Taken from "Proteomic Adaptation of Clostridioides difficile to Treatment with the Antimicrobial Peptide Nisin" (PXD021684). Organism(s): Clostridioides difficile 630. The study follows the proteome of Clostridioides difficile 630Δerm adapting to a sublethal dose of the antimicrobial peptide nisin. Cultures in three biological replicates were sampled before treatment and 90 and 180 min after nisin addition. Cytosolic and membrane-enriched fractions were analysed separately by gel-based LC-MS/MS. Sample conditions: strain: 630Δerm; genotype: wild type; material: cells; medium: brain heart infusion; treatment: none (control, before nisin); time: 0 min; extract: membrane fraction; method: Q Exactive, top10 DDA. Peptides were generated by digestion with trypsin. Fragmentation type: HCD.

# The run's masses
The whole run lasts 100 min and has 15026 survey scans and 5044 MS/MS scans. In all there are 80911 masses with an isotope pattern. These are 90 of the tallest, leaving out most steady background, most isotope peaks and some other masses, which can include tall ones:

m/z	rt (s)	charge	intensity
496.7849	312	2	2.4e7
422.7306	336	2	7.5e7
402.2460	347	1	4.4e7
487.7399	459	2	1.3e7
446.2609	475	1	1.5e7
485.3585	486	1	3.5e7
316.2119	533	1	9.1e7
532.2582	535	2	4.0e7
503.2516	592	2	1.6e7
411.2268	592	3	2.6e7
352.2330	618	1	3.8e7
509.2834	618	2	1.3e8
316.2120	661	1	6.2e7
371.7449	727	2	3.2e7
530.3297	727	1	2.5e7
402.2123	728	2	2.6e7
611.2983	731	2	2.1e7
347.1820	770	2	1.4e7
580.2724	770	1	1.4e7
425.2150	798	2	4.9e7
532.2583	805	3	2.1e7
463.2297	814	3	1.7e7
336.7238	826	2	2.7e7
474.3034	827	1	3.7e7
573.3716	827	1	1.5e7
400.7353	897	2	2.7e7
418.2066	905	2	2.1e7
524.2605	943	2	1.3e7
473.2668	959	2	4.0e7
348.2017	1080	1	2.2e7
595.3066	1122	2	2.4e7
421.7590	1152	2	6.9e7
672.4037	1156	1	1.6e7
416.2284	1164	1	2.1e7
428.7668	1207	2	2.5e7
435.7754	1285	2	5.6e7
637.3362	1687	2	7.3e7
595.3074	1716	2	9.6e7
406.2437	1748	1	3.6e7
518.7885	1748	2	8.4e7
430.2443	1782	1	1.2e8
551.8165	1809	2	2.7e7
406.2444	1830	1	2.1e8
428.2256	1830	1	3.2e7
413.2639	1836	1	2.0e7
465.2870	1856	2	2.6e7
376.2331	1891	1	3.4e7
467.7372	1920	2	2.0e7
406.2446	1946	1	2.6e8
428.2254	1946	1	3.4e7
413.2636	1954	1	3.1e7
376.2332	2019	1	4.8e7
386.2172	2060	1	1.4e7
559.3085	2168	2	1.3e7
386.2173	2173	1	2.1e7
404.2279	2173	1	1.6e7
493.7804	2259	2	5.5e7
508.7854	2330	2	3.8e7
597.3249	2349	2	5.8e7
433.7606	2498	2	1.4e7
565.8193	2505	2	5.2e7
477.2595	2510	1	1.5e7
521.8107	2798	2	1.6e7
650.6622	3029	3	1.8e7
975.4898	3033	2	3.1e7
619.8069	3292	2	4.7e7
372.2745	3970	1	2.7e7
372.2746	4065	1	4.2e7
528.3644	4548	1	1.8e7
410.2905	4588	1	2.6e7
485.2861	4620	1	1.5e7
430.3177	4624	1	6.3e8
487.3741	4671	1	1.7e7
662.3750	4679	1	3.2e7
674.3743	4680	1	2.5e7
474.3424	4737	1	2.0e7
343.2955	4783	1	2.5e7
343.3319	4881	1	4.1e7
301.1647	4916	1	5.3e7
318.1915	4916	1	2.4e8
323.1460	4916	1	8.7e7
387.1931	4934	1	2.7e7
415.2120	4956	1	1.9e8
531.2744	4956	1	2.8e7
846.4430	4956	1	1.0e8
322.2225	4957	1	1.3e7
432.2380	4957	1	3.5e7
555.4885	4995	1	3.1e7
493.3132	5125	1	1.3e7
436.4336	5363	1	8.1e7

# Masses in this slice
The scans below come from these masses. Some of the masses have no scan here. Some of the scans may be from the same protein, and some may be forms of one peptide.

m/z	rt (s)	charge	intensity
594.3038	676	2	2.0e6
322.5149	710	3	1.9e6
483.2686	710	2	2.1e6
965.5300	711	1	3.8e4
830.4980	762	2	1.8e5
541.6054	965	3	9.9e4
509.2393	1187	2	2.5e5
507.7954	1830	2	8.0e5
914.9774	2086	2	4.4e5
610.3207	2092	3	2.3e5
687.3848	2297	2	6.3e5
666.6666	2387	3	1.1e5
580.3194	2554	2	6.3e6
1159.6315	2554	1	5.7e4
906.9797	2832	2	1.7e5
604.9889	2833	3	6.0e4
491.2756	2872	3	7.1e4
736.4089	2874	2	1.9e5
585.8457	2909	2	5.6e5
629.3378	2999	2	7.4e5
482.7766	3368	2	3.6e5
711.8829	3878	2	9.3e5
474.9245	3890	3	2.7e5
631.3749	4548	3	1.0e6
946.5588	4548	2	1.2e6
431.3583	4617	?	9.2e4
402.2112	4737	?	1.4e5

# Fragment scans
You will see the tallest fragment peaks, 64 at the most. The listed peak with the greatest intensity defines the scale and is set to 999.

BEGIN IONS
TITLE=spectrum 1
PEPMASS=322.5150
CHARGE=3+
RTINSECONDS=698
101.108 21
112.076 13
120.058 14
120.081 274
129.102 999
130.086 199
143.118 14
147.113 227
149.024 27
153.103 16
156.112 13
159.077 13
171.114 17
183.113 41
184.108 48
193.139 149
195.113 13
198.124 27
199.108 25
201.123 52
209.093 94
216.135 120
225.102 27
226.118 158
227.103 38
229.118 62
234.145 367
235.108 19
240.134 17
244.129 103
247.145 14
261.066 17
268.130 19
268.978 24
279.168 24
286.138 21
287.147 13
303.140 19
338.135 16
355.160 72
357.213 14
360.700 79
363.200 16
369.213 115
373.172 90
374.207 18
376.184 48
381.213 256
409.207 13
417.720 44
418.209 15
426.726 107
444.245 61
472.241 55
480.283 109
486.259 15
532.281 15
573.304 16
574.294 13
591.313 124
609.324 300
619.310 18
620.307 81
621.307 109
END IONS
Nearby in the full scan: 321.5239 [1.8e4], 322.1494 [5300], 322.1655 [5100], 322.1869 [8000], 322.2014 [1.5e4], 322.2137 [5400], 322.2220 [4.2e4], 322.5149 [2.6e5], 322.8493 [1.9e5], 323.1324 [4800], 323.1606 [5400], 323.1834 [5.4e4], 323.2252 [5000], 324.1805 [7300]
Candidate: IDKEVFSK
Chance of being right: 99%
Protein: L-cystine uptake protein TcyP (CD630_25410, Q182M8)
Marked peaks:
101.108,imm. K
120.081,imm. F
129.102,y1-H2O
130.086,y1-NH3
147.113,y1
201.123,a2
216.135,y2-H2O
229.118,b2
234.145,y2
235.108,internal FS
244.129,internal DK
247.145,internal VF
355.160,internal DKE-H2O
357.213,b3
360.700,y6-NH3++
363.200,y3-H2O
369.213,y6++
373.172,internal DKE
376.184,internal EVF
381.213,y3
417.720,y7-H2O++
418.209,y7-NH3++
426.726,y7++
472.241,internal DKEV
480.283,y4
486.259,b4
591.313,y5-H2O
609.324,y5

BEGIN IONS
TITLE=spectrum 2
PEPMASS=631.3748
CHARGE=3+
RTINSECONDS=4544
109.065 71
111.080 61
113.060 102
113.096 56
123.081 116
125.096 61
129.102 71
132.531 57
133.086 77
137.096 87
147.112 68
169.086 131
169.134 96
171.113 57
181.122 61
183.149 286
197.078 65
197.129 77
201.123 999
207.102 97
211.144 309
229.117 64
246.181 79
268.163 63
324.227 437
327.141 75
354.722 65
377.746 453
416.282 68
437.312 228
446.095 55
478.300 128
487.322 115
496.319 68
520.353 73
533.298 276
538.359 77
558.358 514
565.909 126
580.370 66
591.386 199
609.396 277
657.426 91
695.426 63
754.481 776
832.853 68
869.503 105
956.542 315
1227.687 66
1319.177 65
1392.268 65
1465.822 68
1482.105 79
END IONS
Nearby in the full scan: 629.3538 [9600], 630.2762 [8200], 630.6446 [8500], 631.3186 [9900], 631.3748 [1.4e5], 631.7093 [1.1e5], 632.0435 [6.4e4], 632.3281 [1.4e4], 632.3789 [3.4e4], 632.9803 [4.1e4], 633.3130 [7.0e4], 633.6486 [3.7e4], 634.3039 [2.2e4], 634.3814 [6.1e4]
Candidate: DIPILITAVSDPVAAGLVK
Chance of being right: 99%
Protein: ABC-type transport system, sugar-family extracellular solute-binding protein (CD630_08730, Q18A65)
Marked peaks:
129.102,y1-H2O
147.112,y1
169.134,internal PV-CO
171.113,internal AV
183.149,internal IP-CO
197.129,internal PV
201.123,a2
211.144,internal IP
229.117,b2
246.181,y2
268.163,internal PVA
324.227,internal IPI
377.746,y8++
416.282,y4
437.312,internal IPIL
487.322,y5
538.359,internal PILIT
558.358,y6
609.396,internal PILITA
657.426,y7
754.481,y8
869.503,y9
956.542,y10
1227.687,y13

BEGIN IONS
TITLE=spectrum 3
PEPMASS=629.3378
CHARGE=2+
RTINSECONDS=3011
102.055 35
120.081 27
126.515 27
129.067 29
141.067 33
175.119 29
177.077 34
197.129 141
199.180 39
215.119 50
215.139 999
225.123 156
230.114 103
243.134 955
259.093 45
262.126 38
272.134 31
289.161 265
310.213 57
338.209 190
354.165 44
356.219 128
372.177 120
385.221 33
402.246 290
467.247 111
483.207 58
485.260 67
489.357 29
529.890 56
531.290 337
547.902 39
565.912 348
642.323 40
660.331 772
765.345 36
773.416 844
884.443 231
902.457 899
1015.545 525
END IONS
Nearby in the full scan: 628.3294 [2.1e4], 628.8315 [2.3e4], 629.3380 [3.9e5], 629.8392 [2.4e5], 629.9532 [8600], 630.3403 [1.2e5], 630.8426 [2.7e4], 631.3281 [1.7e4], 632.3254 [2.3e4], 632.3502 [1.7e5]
Candidate: ELIELEEIGGR
Chance of being right: 99%
Protein: MotA/TolQ/ExbB proton channel (CD630_07440, Q189U2)
Marked peaks:
102.055,a1
175.119,y1
215.139,a2
225.123,b2-H2O
243.134,b2
259.093,internal EE
272.134,y3-NH3
289.161,y3
338.209,b3-H2O
354.165,internal ELE-H2O
356.219,b3
372.177,internal ELE
385.221,y4-NH3
402.246,y4
467.247,b4-H2O
485.260,b4
531.290,y5
642.323,y6-H2O
660.331,y6
773.416,y7
884.443,y8-H2O
902.457,y8
1015.545,y9

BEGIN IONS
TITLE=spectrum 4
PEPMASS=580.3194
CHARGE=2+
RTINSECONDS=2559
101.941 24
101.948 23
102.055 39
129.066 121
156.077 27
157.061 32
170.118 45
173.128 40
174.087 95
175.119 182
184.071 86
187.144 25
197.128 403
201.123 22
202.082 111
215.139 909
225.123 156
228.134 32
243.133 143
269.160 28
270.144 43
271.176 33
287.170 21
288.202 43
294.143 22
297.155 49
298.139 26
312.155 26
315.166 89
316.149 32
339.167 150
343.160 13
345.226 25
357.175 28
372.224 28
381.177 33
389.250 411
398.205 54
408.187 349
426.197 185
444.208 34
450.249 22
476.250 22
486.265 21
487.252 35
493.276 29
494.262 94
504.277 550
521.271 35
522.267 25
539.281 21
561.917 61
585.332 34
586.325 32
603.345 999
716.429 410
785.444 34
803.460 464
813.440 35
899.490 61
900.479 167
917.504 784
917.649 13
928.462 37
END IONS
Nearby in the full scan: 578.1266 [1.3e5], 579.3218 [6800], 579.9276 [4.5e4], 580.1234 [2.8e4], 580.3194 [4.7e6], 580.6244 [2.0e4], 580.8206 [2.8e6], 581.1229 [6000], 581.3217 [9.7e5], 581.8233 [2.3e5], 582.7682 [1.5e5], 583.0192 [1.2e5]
Candidate: EINSLVDTLR
Chance of being right: 99%
Protein: L-cystine uptake protein TcyP (CD630_25410, Q182M8)
Marked peaks:
102.055,a1
173.128,internal SL-CO
174.087,internal NS-CO
175.119,y1
184.071,internal NS-H2O
201.123,internal SL
202.082,internal NS
215.139,a2
225.123,b2-H2O
228.134,internal IN
243.133,b2
271.176,y2-NH3
288.202,y2
297.155,internal INS-H2O
298.139,internal VDT-H2O
315.166,internal INS
316.149,internal VDT
339.167,b3-H2O
357.175,b3
372.224,y3-NH3
389.250,y3
426.197,b4-H2O
444.208,b4
450.249,y8-H2O++
486.265,y4-H2O
487.252,y4-NH3
504.277,y4
539.281,b5-H2O
585.332,y5-H2O
603.345,y5
716.429,y6
785.444,y7-H2O
803.460,y7
899.490,y8-H2O
900.479,y8-NH3
917.504,y8

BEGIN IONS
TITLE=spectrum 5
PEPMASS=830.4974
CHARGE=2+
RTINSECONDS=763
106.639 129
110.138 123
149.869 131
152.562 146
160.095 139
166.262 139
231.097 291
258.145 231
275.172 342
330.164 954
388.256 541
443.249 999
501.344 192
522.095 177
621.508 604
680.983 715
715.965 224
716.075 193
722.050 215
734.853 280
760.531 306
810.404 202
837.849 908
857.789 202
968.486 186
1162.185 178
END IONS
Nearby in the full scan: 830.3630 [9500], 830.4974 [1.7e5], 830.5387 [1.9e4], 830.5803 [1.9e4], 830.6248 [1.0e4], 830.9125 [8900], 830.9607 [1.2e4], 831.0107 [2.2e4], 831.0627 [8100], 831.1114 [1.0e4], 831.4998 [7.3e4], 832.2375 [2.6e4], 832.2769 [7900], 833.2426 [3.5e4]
Candidate: unassigned

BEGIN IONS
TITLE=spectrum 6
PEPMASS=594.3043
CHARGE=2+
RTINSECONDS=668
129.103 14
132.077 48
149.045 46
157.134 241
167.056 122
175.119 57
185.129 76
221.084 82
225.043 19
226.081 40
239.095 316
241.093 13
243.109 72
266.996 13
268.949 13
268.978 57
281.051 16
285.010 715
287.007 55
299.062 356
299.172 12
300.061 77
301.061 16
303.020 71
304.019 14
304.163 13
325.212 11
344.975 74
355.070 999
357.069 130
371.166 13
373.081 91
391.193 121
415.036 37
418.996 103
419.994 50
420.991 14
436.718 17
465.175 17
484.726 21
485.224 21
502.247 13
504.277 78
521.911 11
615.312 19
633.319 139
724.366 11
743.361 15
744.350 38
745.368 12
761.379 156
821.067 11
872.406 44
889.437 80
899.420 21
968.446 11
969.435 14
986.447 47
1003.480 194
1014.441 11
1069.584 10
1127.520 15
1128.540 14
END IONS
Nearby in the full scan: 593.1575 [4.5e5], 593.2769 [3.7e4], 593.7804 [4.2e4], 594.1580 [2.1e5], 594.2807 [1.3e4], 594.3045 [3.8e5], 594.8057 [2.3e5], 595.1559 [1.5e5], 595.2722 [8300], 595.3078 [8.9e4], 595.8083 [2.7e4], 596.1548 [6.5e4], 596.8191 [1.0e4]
Candidate: AINQQEISER
Chance of being right: 99%
Protein: MotA/TolQ/ExbB proton channel (CD630_07440, Q189U2)
Marked peaks:
157.134,a2
175.119,y1
185.129,b2
299.172,b3
304.163,y2
371.166,internal NQQ
391.193,y3
502.247,y8++
504.277,y4
615.312,y5-H2O
633.319,y5
743.361,y6-H2O
744.350,y6-NH3
761.379,y6
872.406,y7-NH3
889.437,y7
986.447,y8-NH3
1003.480,y8

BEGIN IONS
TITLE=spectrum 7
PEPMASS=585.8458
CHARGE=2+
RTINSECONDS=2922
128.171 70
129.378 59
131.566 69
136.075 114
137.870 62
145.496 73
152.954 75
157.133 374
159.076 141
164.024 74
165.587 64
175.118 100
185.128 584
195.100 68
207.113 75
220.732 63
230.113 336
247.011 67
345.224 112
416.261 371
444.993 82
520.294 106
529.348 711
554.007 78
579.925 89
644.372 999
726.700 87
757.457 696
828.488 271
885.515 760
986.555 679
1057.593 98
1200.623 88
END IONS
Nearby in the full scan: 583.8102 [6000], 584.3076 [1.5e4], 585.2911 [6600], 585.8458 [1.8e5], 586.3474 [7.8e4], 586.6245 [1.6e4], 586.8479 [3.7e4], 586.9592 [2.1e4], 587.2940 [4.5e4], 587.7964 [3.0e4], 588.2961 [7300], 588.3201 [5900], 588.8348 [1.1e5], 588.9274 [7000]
Candidate: LATGALDLALGR
Chance of being right: 99%
Protein: Cyclic-di-AMP phosphodiesterase (CD630_36590, Q181R1)
Marked peaks:
157.133,a2
159.076,internal TG
175.118,y1
185.128,b2
230.113,internal ATG
345.224,y3
416.261,y4
520.294,y11-H2O++
529.348,y5
644.372,y6
757.457,y7
828.488,y8
885.515,y9
986.555,y10
1057.593,y11

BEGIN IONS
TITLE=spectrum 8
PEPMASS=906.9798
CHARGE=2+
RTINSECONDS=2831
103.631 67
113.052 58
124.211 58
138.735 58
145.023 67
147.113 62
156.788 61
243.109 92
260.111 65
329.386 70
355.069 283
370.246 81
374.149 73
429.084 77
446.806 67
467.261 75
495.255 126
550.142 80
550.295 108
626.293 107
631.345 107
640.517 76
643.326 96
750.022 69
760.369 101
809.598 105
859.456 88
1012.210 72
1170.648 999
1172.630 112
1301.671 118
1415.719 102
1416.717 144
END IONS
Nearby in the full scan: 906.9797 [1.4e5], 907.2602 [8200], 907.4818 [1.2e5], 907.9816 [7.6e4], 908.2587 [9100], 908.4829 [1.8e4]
Candidate: LGVGANMPTLVENQELK
Chance of being right: 90%
Protein: L-cystine uptake protein TcyP (CD630_25410, Q182M8)
Marked peaks:
147.113,y1
243.109,internal NQ
374.149,internal GANM
495.255,b6-NH3
626.293,b7-NH3
631.345,y5
643.326,b7
760.369,y6
859.456,y7
1170.648,y10
1301.671,y11
1415.719,y12
1416.717,y12 13C

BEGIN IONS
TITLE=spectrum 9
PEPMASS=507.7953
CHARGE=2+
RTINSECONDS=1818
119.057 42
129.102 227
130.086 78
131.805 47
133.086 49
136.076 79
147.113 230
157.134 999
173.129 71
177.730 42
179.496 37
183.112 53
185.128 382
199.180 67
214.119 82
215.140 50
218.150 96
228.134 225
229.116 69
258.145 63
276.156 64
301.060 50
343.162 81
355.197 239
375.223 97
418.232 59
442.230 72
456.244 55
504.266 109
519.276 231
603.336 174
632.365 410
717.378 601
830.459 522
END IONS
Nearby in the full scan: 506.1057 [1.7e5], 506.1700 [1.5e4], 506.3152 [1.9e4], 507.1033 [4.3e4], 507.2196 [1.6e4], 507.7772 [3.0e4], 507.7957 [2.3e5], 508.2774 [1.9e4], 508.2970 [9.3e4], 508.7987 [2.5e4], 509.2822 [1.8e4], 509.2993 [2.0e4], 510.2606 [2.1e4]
Candidate: ALINVEVEK
Chance of being right: 99%
Protein: Cyclic-di-AMP phosphodiesterase (CD630_36590, Q181R1)
Marked peaks:
129.102,y1-H2O
130.086,y1-NH3
147.113,y1
157.134,a2
185.128,b2
214.119,internal NV
228.134,internal IN
229.116,internal VE
258.145,y2-H2O
276.156,y2
343.162,internal NVE
375.223,y3
442.230,internal NVEV
456.244,internal INVE
504.266,y4
603.336,y5
717.378,y6
830.459,y7

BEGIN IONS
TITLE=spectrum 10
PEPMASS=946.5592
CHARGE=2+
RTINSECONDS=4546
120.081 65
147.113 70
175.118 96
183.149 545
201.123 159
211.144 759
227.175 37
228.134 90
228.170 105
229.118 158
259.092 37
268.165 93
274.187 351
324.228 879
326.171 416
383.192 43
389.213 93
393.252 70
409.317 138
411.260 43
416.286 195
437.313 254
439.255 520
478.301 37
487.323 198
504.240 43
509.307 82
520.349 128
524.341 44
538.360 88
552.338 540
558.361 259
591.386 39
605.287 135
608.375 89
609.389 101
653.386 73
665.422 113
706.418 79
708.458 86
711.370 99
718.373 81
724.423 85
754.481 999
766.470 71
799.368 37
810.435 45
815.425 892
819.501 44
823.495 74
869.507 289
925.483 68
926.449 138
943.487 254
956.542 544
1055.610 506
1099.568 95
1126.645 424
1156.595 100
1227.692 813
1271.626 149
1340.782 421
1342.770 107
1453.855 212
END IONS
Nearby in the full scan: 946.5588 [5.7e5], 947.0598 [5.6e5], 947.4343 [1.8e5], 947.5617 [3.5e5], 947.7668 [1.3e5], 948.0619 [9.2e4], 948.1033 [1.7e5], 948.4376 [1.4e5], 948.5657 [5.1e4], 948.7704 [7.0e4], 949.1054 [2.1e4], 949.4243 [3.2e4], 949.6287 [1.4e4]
The same neutral mass as scan 2, in a different charge state and at about the same time. The peaks in common include scan 2's y1, y4, y5, y6, y8, y9, y10 and y13.
Candidate: DIPILITAVSDPVAAGLVK
Chance of being right: 99%
Protein: ABC-type transport system, sugar-family extracellular solute-binding protein (CD630_08730, Q18A65)
Marked peaks:
147.113,y1
183.149,internal IP-CO
201.123,a2
211.144,internal IP
227.175,internal IL
228.170,y2-H2O
229.118,b2
268.165,internal PVA
324.228,internal IPI
326.171,b3
383.192,internal DPVA
411.260,a4
416.286,y4
437.313,internal IPIL
439.255,b4
487.323,y5
509.307,internal PVAAGL
524.341,a5
538.360,internal PILIT
552.338,b5
558.361,y6
665.422,b6
754.481,y8
766.470,b7
819.501,b8-H2O
823.495,y17-H2O++
869.507,y9
956.542,y10
1055.610,y11
1126.645,y12
1227.692,y13
1340.782,y14
1453.855,y15

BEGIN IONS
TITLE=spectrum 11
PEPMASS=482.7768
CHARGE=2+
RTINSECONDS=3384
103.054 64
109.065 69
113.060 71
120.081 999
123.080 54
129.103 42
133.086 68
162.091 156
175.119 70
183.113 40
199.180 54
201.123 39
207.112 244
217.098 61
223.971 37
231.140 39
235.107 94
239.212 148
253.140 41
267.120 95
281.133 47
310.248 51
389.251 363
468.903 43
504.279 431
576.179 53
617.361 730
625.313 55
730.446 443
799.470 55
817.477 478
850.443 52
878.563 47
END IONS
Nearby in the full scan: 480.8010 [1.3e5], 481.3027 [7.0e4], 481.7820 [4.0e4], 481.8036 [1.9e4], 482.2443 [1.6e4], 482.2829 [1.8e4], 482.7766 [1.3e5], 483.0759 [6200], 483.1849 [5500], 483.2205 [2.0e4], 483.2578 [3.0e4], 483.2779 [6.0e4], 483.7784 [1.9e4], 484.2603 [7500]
Candidate: FSILDTIR
Chance of being right: 99%
Protein: Cyclic-di-AMP phosphodiesterase (CD630_36590, Q181R1)
Marked peaks:
120.081,imm. F
175.119,y1
183.113,internal SI-H2O
201.123,internal SI
207.112,a2
217.098,b2-H2O
235.107,b2
389.251,y3
504.279,y4
617.361,y5
730.446,y6
799.470,y7-H2O
817.477,y7

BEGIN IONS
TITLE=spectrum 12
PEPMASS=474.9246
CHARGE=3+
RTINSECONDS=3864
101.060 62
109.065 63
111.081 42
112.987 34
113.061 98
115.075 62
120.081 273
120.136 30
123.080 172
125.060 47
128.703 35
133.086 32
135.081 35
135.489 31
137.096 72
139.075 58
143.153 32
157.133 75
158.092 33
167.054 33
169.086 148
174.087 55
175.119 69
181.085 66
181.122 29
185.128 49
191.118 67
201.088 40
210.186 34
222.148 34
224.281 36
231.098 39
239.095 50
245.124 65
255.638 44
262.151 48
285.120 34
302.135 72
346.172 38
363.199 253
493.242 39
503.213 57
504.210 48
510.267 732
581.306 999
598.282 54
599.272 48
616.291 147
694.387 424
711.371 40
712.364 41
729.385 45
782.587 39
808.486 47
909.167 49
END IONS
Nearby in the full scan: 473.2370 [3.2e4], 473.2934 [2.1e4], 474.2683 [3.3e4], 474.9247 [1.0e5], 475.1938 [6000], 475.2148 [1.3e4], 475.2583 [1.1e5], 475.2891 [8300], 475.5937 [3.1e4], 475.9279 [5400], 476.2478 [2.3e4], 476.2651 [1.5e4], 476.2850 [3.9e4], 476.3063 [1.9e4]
Candidate: NSTEALLLAFTSR
Chance of being right: 99%
Protein: L-cystine uptake protein TcyP (CD630_25410, Q182M8)
Marked peaks:
120.081,imm. F
157.133,internal AL-CO
158.092,y1-NH3
174.087,a2
175.119,y1
185.128,internal AL
201.088,internal EA
231.098,internal TE
245.124,y2-NH3
255.638,y4++
262.151,y2
285.120,b3-H2O
302.135,internal TEA
346.172,y3-NH3
363.199,y3
493.242,y4-NH3
503.213,b5
510.267,y4
581.306,y5
598.282,b6-H2O
599.272,b6-NH3
616.291,b6
694.387,y6
711.371,b7-H2O
729.385,b7

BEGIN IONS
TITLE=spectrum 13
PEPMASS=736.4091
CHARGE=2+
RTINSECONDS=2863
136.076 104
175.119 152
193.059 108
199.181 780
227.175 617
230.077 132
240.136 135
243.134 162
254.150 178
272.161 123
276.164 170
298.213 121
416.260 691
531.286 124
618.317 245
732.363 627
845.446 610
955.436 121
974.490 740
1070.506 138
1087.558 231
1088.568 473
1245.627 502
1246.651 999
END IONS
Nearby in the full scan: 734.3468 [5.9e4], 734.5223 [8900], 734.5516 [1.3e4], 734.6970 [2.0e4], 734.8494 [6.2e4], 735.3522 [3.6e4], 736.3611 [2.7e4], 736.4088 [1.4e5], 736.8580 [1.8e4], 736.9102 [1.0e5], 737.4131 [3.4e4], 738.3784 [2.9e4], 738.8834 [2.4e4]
Candidate: ILSALELNSN[Deamidated]GALR
Chance of being right: 98%
Protein: Cyclic-di-AMP phosphodiesterase (CD630_36590, Q181R1)
Marked peaks:
175.119,y1
199.181,a2
227.175,b2
243.134,internal LE
254.150,internal LSA-H2O
272.161,internal LSA
416.260,y4
531.286,y5
618.317,y6
732.363,y7
845.446,y8
974.490,y9
1087.558,y10
1245.627,y12

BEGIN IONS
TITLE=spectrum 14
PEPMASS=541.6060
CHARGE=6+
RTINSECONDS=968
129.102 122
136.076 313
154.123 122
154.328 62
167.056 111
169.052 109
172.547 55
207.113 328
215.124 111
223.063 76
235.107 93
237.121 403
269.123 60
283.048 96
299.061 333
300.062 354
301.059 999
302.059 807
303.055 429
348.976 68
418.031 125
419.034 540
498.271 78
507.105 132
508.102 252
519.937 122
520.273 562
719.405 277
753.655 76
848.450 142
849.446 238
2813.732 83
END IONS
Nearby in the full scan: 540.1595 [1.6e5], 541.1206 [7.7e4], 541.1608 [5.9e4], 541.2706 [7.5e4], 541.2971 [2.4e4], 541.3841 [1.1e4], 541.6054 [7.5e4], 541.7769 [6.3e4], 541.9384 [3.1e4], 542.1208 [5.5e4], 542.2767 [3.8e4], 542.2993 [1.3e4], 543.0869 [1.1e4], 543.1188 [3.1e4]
Candidate: none found

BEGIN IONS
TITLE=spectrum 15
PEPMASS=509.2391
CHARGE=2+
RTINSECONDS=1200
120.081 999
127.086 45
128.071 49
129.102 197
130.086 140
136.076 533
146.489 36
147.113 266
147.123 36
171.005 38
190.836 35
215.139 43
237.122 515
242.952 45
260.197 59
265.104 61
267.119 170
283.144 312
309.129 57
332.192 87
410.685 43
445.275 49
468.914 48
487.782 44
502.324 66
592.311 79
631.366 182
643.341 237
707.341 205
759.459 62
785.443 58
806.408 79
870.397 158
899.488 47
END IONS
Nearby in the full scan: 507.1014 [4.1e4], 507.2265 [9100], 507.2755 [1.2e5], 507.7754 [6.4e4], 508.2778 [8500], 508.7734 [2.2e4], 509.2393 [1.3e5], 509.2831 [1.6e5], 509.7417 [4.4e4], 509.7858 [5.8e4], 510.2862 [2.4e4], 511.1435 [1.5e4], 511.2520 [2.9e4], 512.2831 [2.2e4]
Candidate: FYDM[Oxidation]IGQK
Chance of being right: 99%
Protein: Cyclic-di-AMP phosphodiesterase (CD630_36590, Q181R1)
Marked peaks:
120.081,imm. F
129.102,y1-H2O
130.086,y1-NH3
136.076,imm. Y
147.113,y1
283.144,a2
332.192,y3
445.275,y4
592.311,y5
643.341,y6-CH4SO
707.341,y6
806.408,y7-CH4SO
870.397,y7

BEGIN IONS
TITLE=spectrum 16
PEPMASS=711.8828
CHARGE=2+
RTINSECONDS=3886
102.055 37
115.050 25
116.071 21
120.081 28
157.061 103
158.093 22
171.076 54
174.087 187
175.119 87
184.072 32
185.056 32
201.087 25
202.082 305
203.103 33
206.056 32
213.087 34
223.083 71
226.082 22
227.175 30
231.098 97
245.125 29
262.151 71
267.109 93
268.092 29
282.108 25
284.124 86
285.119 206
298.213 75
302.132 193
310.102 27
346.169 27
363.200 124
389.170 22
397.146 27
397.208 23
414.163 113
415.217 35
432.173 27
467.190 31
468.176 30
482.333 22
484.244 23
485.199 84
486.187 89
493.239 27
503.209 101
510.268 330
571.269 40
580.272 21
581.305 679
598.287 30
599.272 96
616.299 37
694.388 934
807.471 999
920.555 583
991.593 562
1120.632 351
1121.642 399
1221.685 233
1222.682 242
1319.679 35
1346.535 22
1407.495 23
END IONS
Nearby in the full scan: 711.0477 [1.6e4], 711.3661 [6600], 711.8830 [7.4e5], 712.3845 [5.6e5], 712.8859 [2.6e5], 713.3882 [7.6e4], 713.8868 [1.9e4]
The same neutral mass as scan 12, at another charge and at about the same time. Shared peaks include scan 12's b5, b6, y1, y2, y3, y4, y5 and y6.
Candidate: NSTEALLLAFTSR
Chance of being right: 99%
Protein: L-cystine uptake protein TcyP (CD630_25410, Q182M8)
Marked peaks:
102.055,imm. E
120.081,imm. F
158.093,y1-NH3
174.087,a2
175.119,y1
184.072,b2-H2O
185.056,b2-NH3
201.087,internal EA
202.082,b2
203.103,internal TE-CO
213.087,internal TE-H2O
227.175,internal LL
231.098,internal TE
245.125,y2-NH3
262.151,y2
284.124,internal TEA-H2O
285.119,b3-H2O
298.213,internal ALL
302.132,internal TEA
346.169,y3-NH3
363.200,y3
389.170,internal STEA
414.163,b4-H2O
415.217,internal TEAL
432.173,b4
485.199,b5-H2O
486.187,b5-NH3
493.239,y4-NH3
503.209,b5
510.268,y4
581.305,y5
598.287,b6-H2O
599.272,b6-NH3
616.299,b6
694.388,y6
807.471,y7
920.555,y8
991.593,y9
1120.632,y10
1121.642,y10 13C
1221.685,y11
1222.682,y11 13C

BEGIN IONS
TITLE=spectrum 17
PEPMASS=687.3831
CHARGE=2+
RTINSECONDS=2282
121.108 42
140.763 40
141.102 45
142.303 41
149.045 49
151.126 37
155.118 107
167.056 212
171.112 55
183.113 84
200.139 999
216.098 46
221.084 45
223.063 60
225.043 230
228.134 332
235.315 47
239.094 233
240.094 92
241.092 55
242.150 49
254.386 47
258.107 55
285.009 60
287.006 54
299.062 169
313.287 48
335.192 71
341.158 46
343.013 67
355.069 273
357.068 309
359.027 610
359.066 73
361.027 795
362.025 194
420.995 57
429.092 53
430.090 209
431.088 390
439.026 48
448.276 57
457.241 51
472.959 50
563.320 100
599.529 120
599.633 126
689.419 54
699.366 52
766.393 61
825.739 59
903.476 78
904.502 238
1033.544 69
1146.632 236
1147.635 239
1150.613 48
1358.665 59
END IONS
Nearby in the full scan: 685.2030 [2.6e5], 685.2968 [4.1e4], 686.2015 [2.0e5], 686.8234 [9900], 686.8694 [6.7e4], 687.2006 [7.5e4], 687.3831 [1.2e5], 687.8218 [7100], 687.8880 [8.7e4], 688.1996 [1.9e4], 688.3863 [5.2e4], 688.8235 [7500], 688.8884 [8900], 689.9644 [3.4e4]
Candidate: NILESQIQITSK
Chance of being right: 99%
Protein: MotA/TolQ/ExbB proton channel (CD630_07440, Q189U2)
Marked peaks:
200.139,a2
228.134,b2
335.192,y3
448.276,y4
457.241,internal SQIQ
689.419,y6
904.502,y8
1033.544,y9
1146.632,y10
1147.635,y10 13C

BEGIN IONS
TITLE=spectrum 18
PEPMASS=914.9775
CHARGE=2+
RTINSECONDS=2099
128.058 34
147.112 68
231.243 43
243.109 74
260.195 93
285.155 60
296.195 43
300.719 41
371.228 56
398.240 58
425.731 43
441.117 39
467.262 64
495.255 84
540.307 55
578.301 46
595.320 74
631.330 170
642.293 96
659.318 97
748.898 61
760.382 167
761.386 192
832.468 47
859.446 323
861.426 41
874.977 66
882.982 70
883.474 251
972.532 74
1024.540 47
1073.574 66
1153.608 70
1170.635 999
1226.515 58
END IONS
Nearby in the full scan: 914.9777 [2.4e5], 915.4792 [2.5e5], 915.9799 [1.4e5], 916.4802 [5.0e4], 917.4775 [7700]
Relative to scan 8, the neutral mass is about 16.00 Da heavier. The peaks in common include scan 8's y1, y5, y6, y7 and y10. Moved by the same mass: that scan's b7 to 659.318.
Candidate: LGVGANM[Oxidation]PTLVENQELK
Chance of being right: 99%
Protein: L-cystine uptake protein TcyP (CD630_25410, Q182M8)
Marked peaks:
147.112,y1
243.109,internal NQ
260.195,y2
285.155,internal GVGA
371.228,y3-H2O
398.240,b5
495.255,b6-NH3
595.320,b7-CH4SO
631.330,y5
642.293,b7-NH3
659.318,b7
760.382,y6
859.446,y7
972.532,y8
1073.574,y9
1153.608,y10-NH3
1170.635,y10

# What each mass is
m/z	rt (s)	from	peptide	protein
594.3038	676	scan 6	AINQQEISER	MotA/TolQ/ExbB proton channel (Q189U2)
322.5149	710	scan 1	IDKEVFSK	L-cystine uptake protein TcyP (Q182M8)
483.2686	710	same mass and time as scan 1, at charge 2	IDKEVFSK	L-cystine uptake protein TcyP (Q182M8)
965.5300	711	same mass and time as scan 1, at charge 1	IDKEVFSK	L-cystine uptake protein TcyP (Q182M8)
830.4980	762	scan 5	not assigned	-
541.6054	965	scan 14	not assigned	-
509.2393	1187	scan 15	FYDM[Oxidation]IGQK	Cyclic-di-AMP phosphodiesterase (Q181R1)
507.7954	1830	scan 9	ALINVEVEK	Cyclic-di-AMP phosphodiesterase (Q181R1)
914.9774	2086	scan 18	LGVGANM[Oxidation]PTLVENQELK	L-cystine uptake protein TcyP (Q182M8)
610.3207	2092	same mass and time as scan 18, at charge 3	LGVGANM[Oxidation]PTLVENQELK	L-cystine uptake protein TcyP (Q182M8)
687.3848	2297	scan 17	NILESQIQITSK	MotA/TolQ/ExbB proton channel (Q189U2)
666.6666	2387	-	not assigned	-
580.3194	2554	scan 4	EINSLVDTLR	L-cystine uptake protein TcyP (Q182M8)
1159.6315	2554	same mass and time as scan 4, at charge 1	EINSLVDTLR	L-cystine uptake protein TcyP (Q182M8)
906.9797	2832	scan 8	LGVGANMPTLVENQELK	L-cystine uptake protein TcyP (Q182M8)
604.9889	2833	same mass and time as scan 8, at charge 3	LGVGANMPTLVENQELK	L-cystine uptake protein TcyP (Q182M8)
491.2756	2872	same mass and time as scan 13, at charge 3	ILSALELNSN[Deamidated]GALR	Cyclic-di-AMP phosphodiesterase (Q181R1)
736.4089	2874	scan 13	ILSALELNSN[Deamidated]GALR	Cyclic-di-AMP phosphodiesterase (Q181R1)
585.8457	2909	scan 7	LATGALDLALGR	Cyclic-di-AMP phosphodiesterase (Q181R1)
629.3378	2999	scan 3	ELIELEEIGGR	MotA/TolQ/ExbB proton channel (Q189U2)
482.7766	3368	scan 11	FSILDTIR	Cyclic-di-AMP phosphodiesterase (Q181R1)
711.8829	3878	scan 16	NSTEALLLAFTSR	L-cystine uptake protein TcyP (Q182M8)
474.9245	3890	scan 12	NSTEALLLAFTSR	L-cystine uptake protein TcyP (Q182M8)
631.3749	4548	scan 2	DIPILITAVSDPVAAGLVK	ABC-type transport system, sugar-family extracellular solute-binding protein (Q18A65)
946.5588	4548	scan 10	DIPILITAVSDPVAAGLVK	ABC-type transport system, sugar-family extracellular solute-binding protein (Q18A65)
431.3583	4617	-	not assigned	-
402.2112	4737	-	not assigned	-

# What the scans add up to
- Scans 1, 4, 8, 12, 16 and 18: 4 peptides of L-cystine uptake protein TcyP (CD630_25410, Q182M8). These scans cover residues 148-174, 298-310 and 451-458 of its 462 residues.
- Scans 3, 6 and 17: 3 peptides of MotA/TolQ/ExbB proton channel (CD630_07440, Q189U2). These scans cover residues 126-137, 210-219 and 250-260 of its 262 residues.
- Scans 7, 9, 11, 13 and 15: 5 peptides of Cyclic-di-AMP phosphodiesterase (CD630_36590, Q181R1). These scans cover residues 103-110, 211-233, 257-264 and 293-304 of its 664 residues.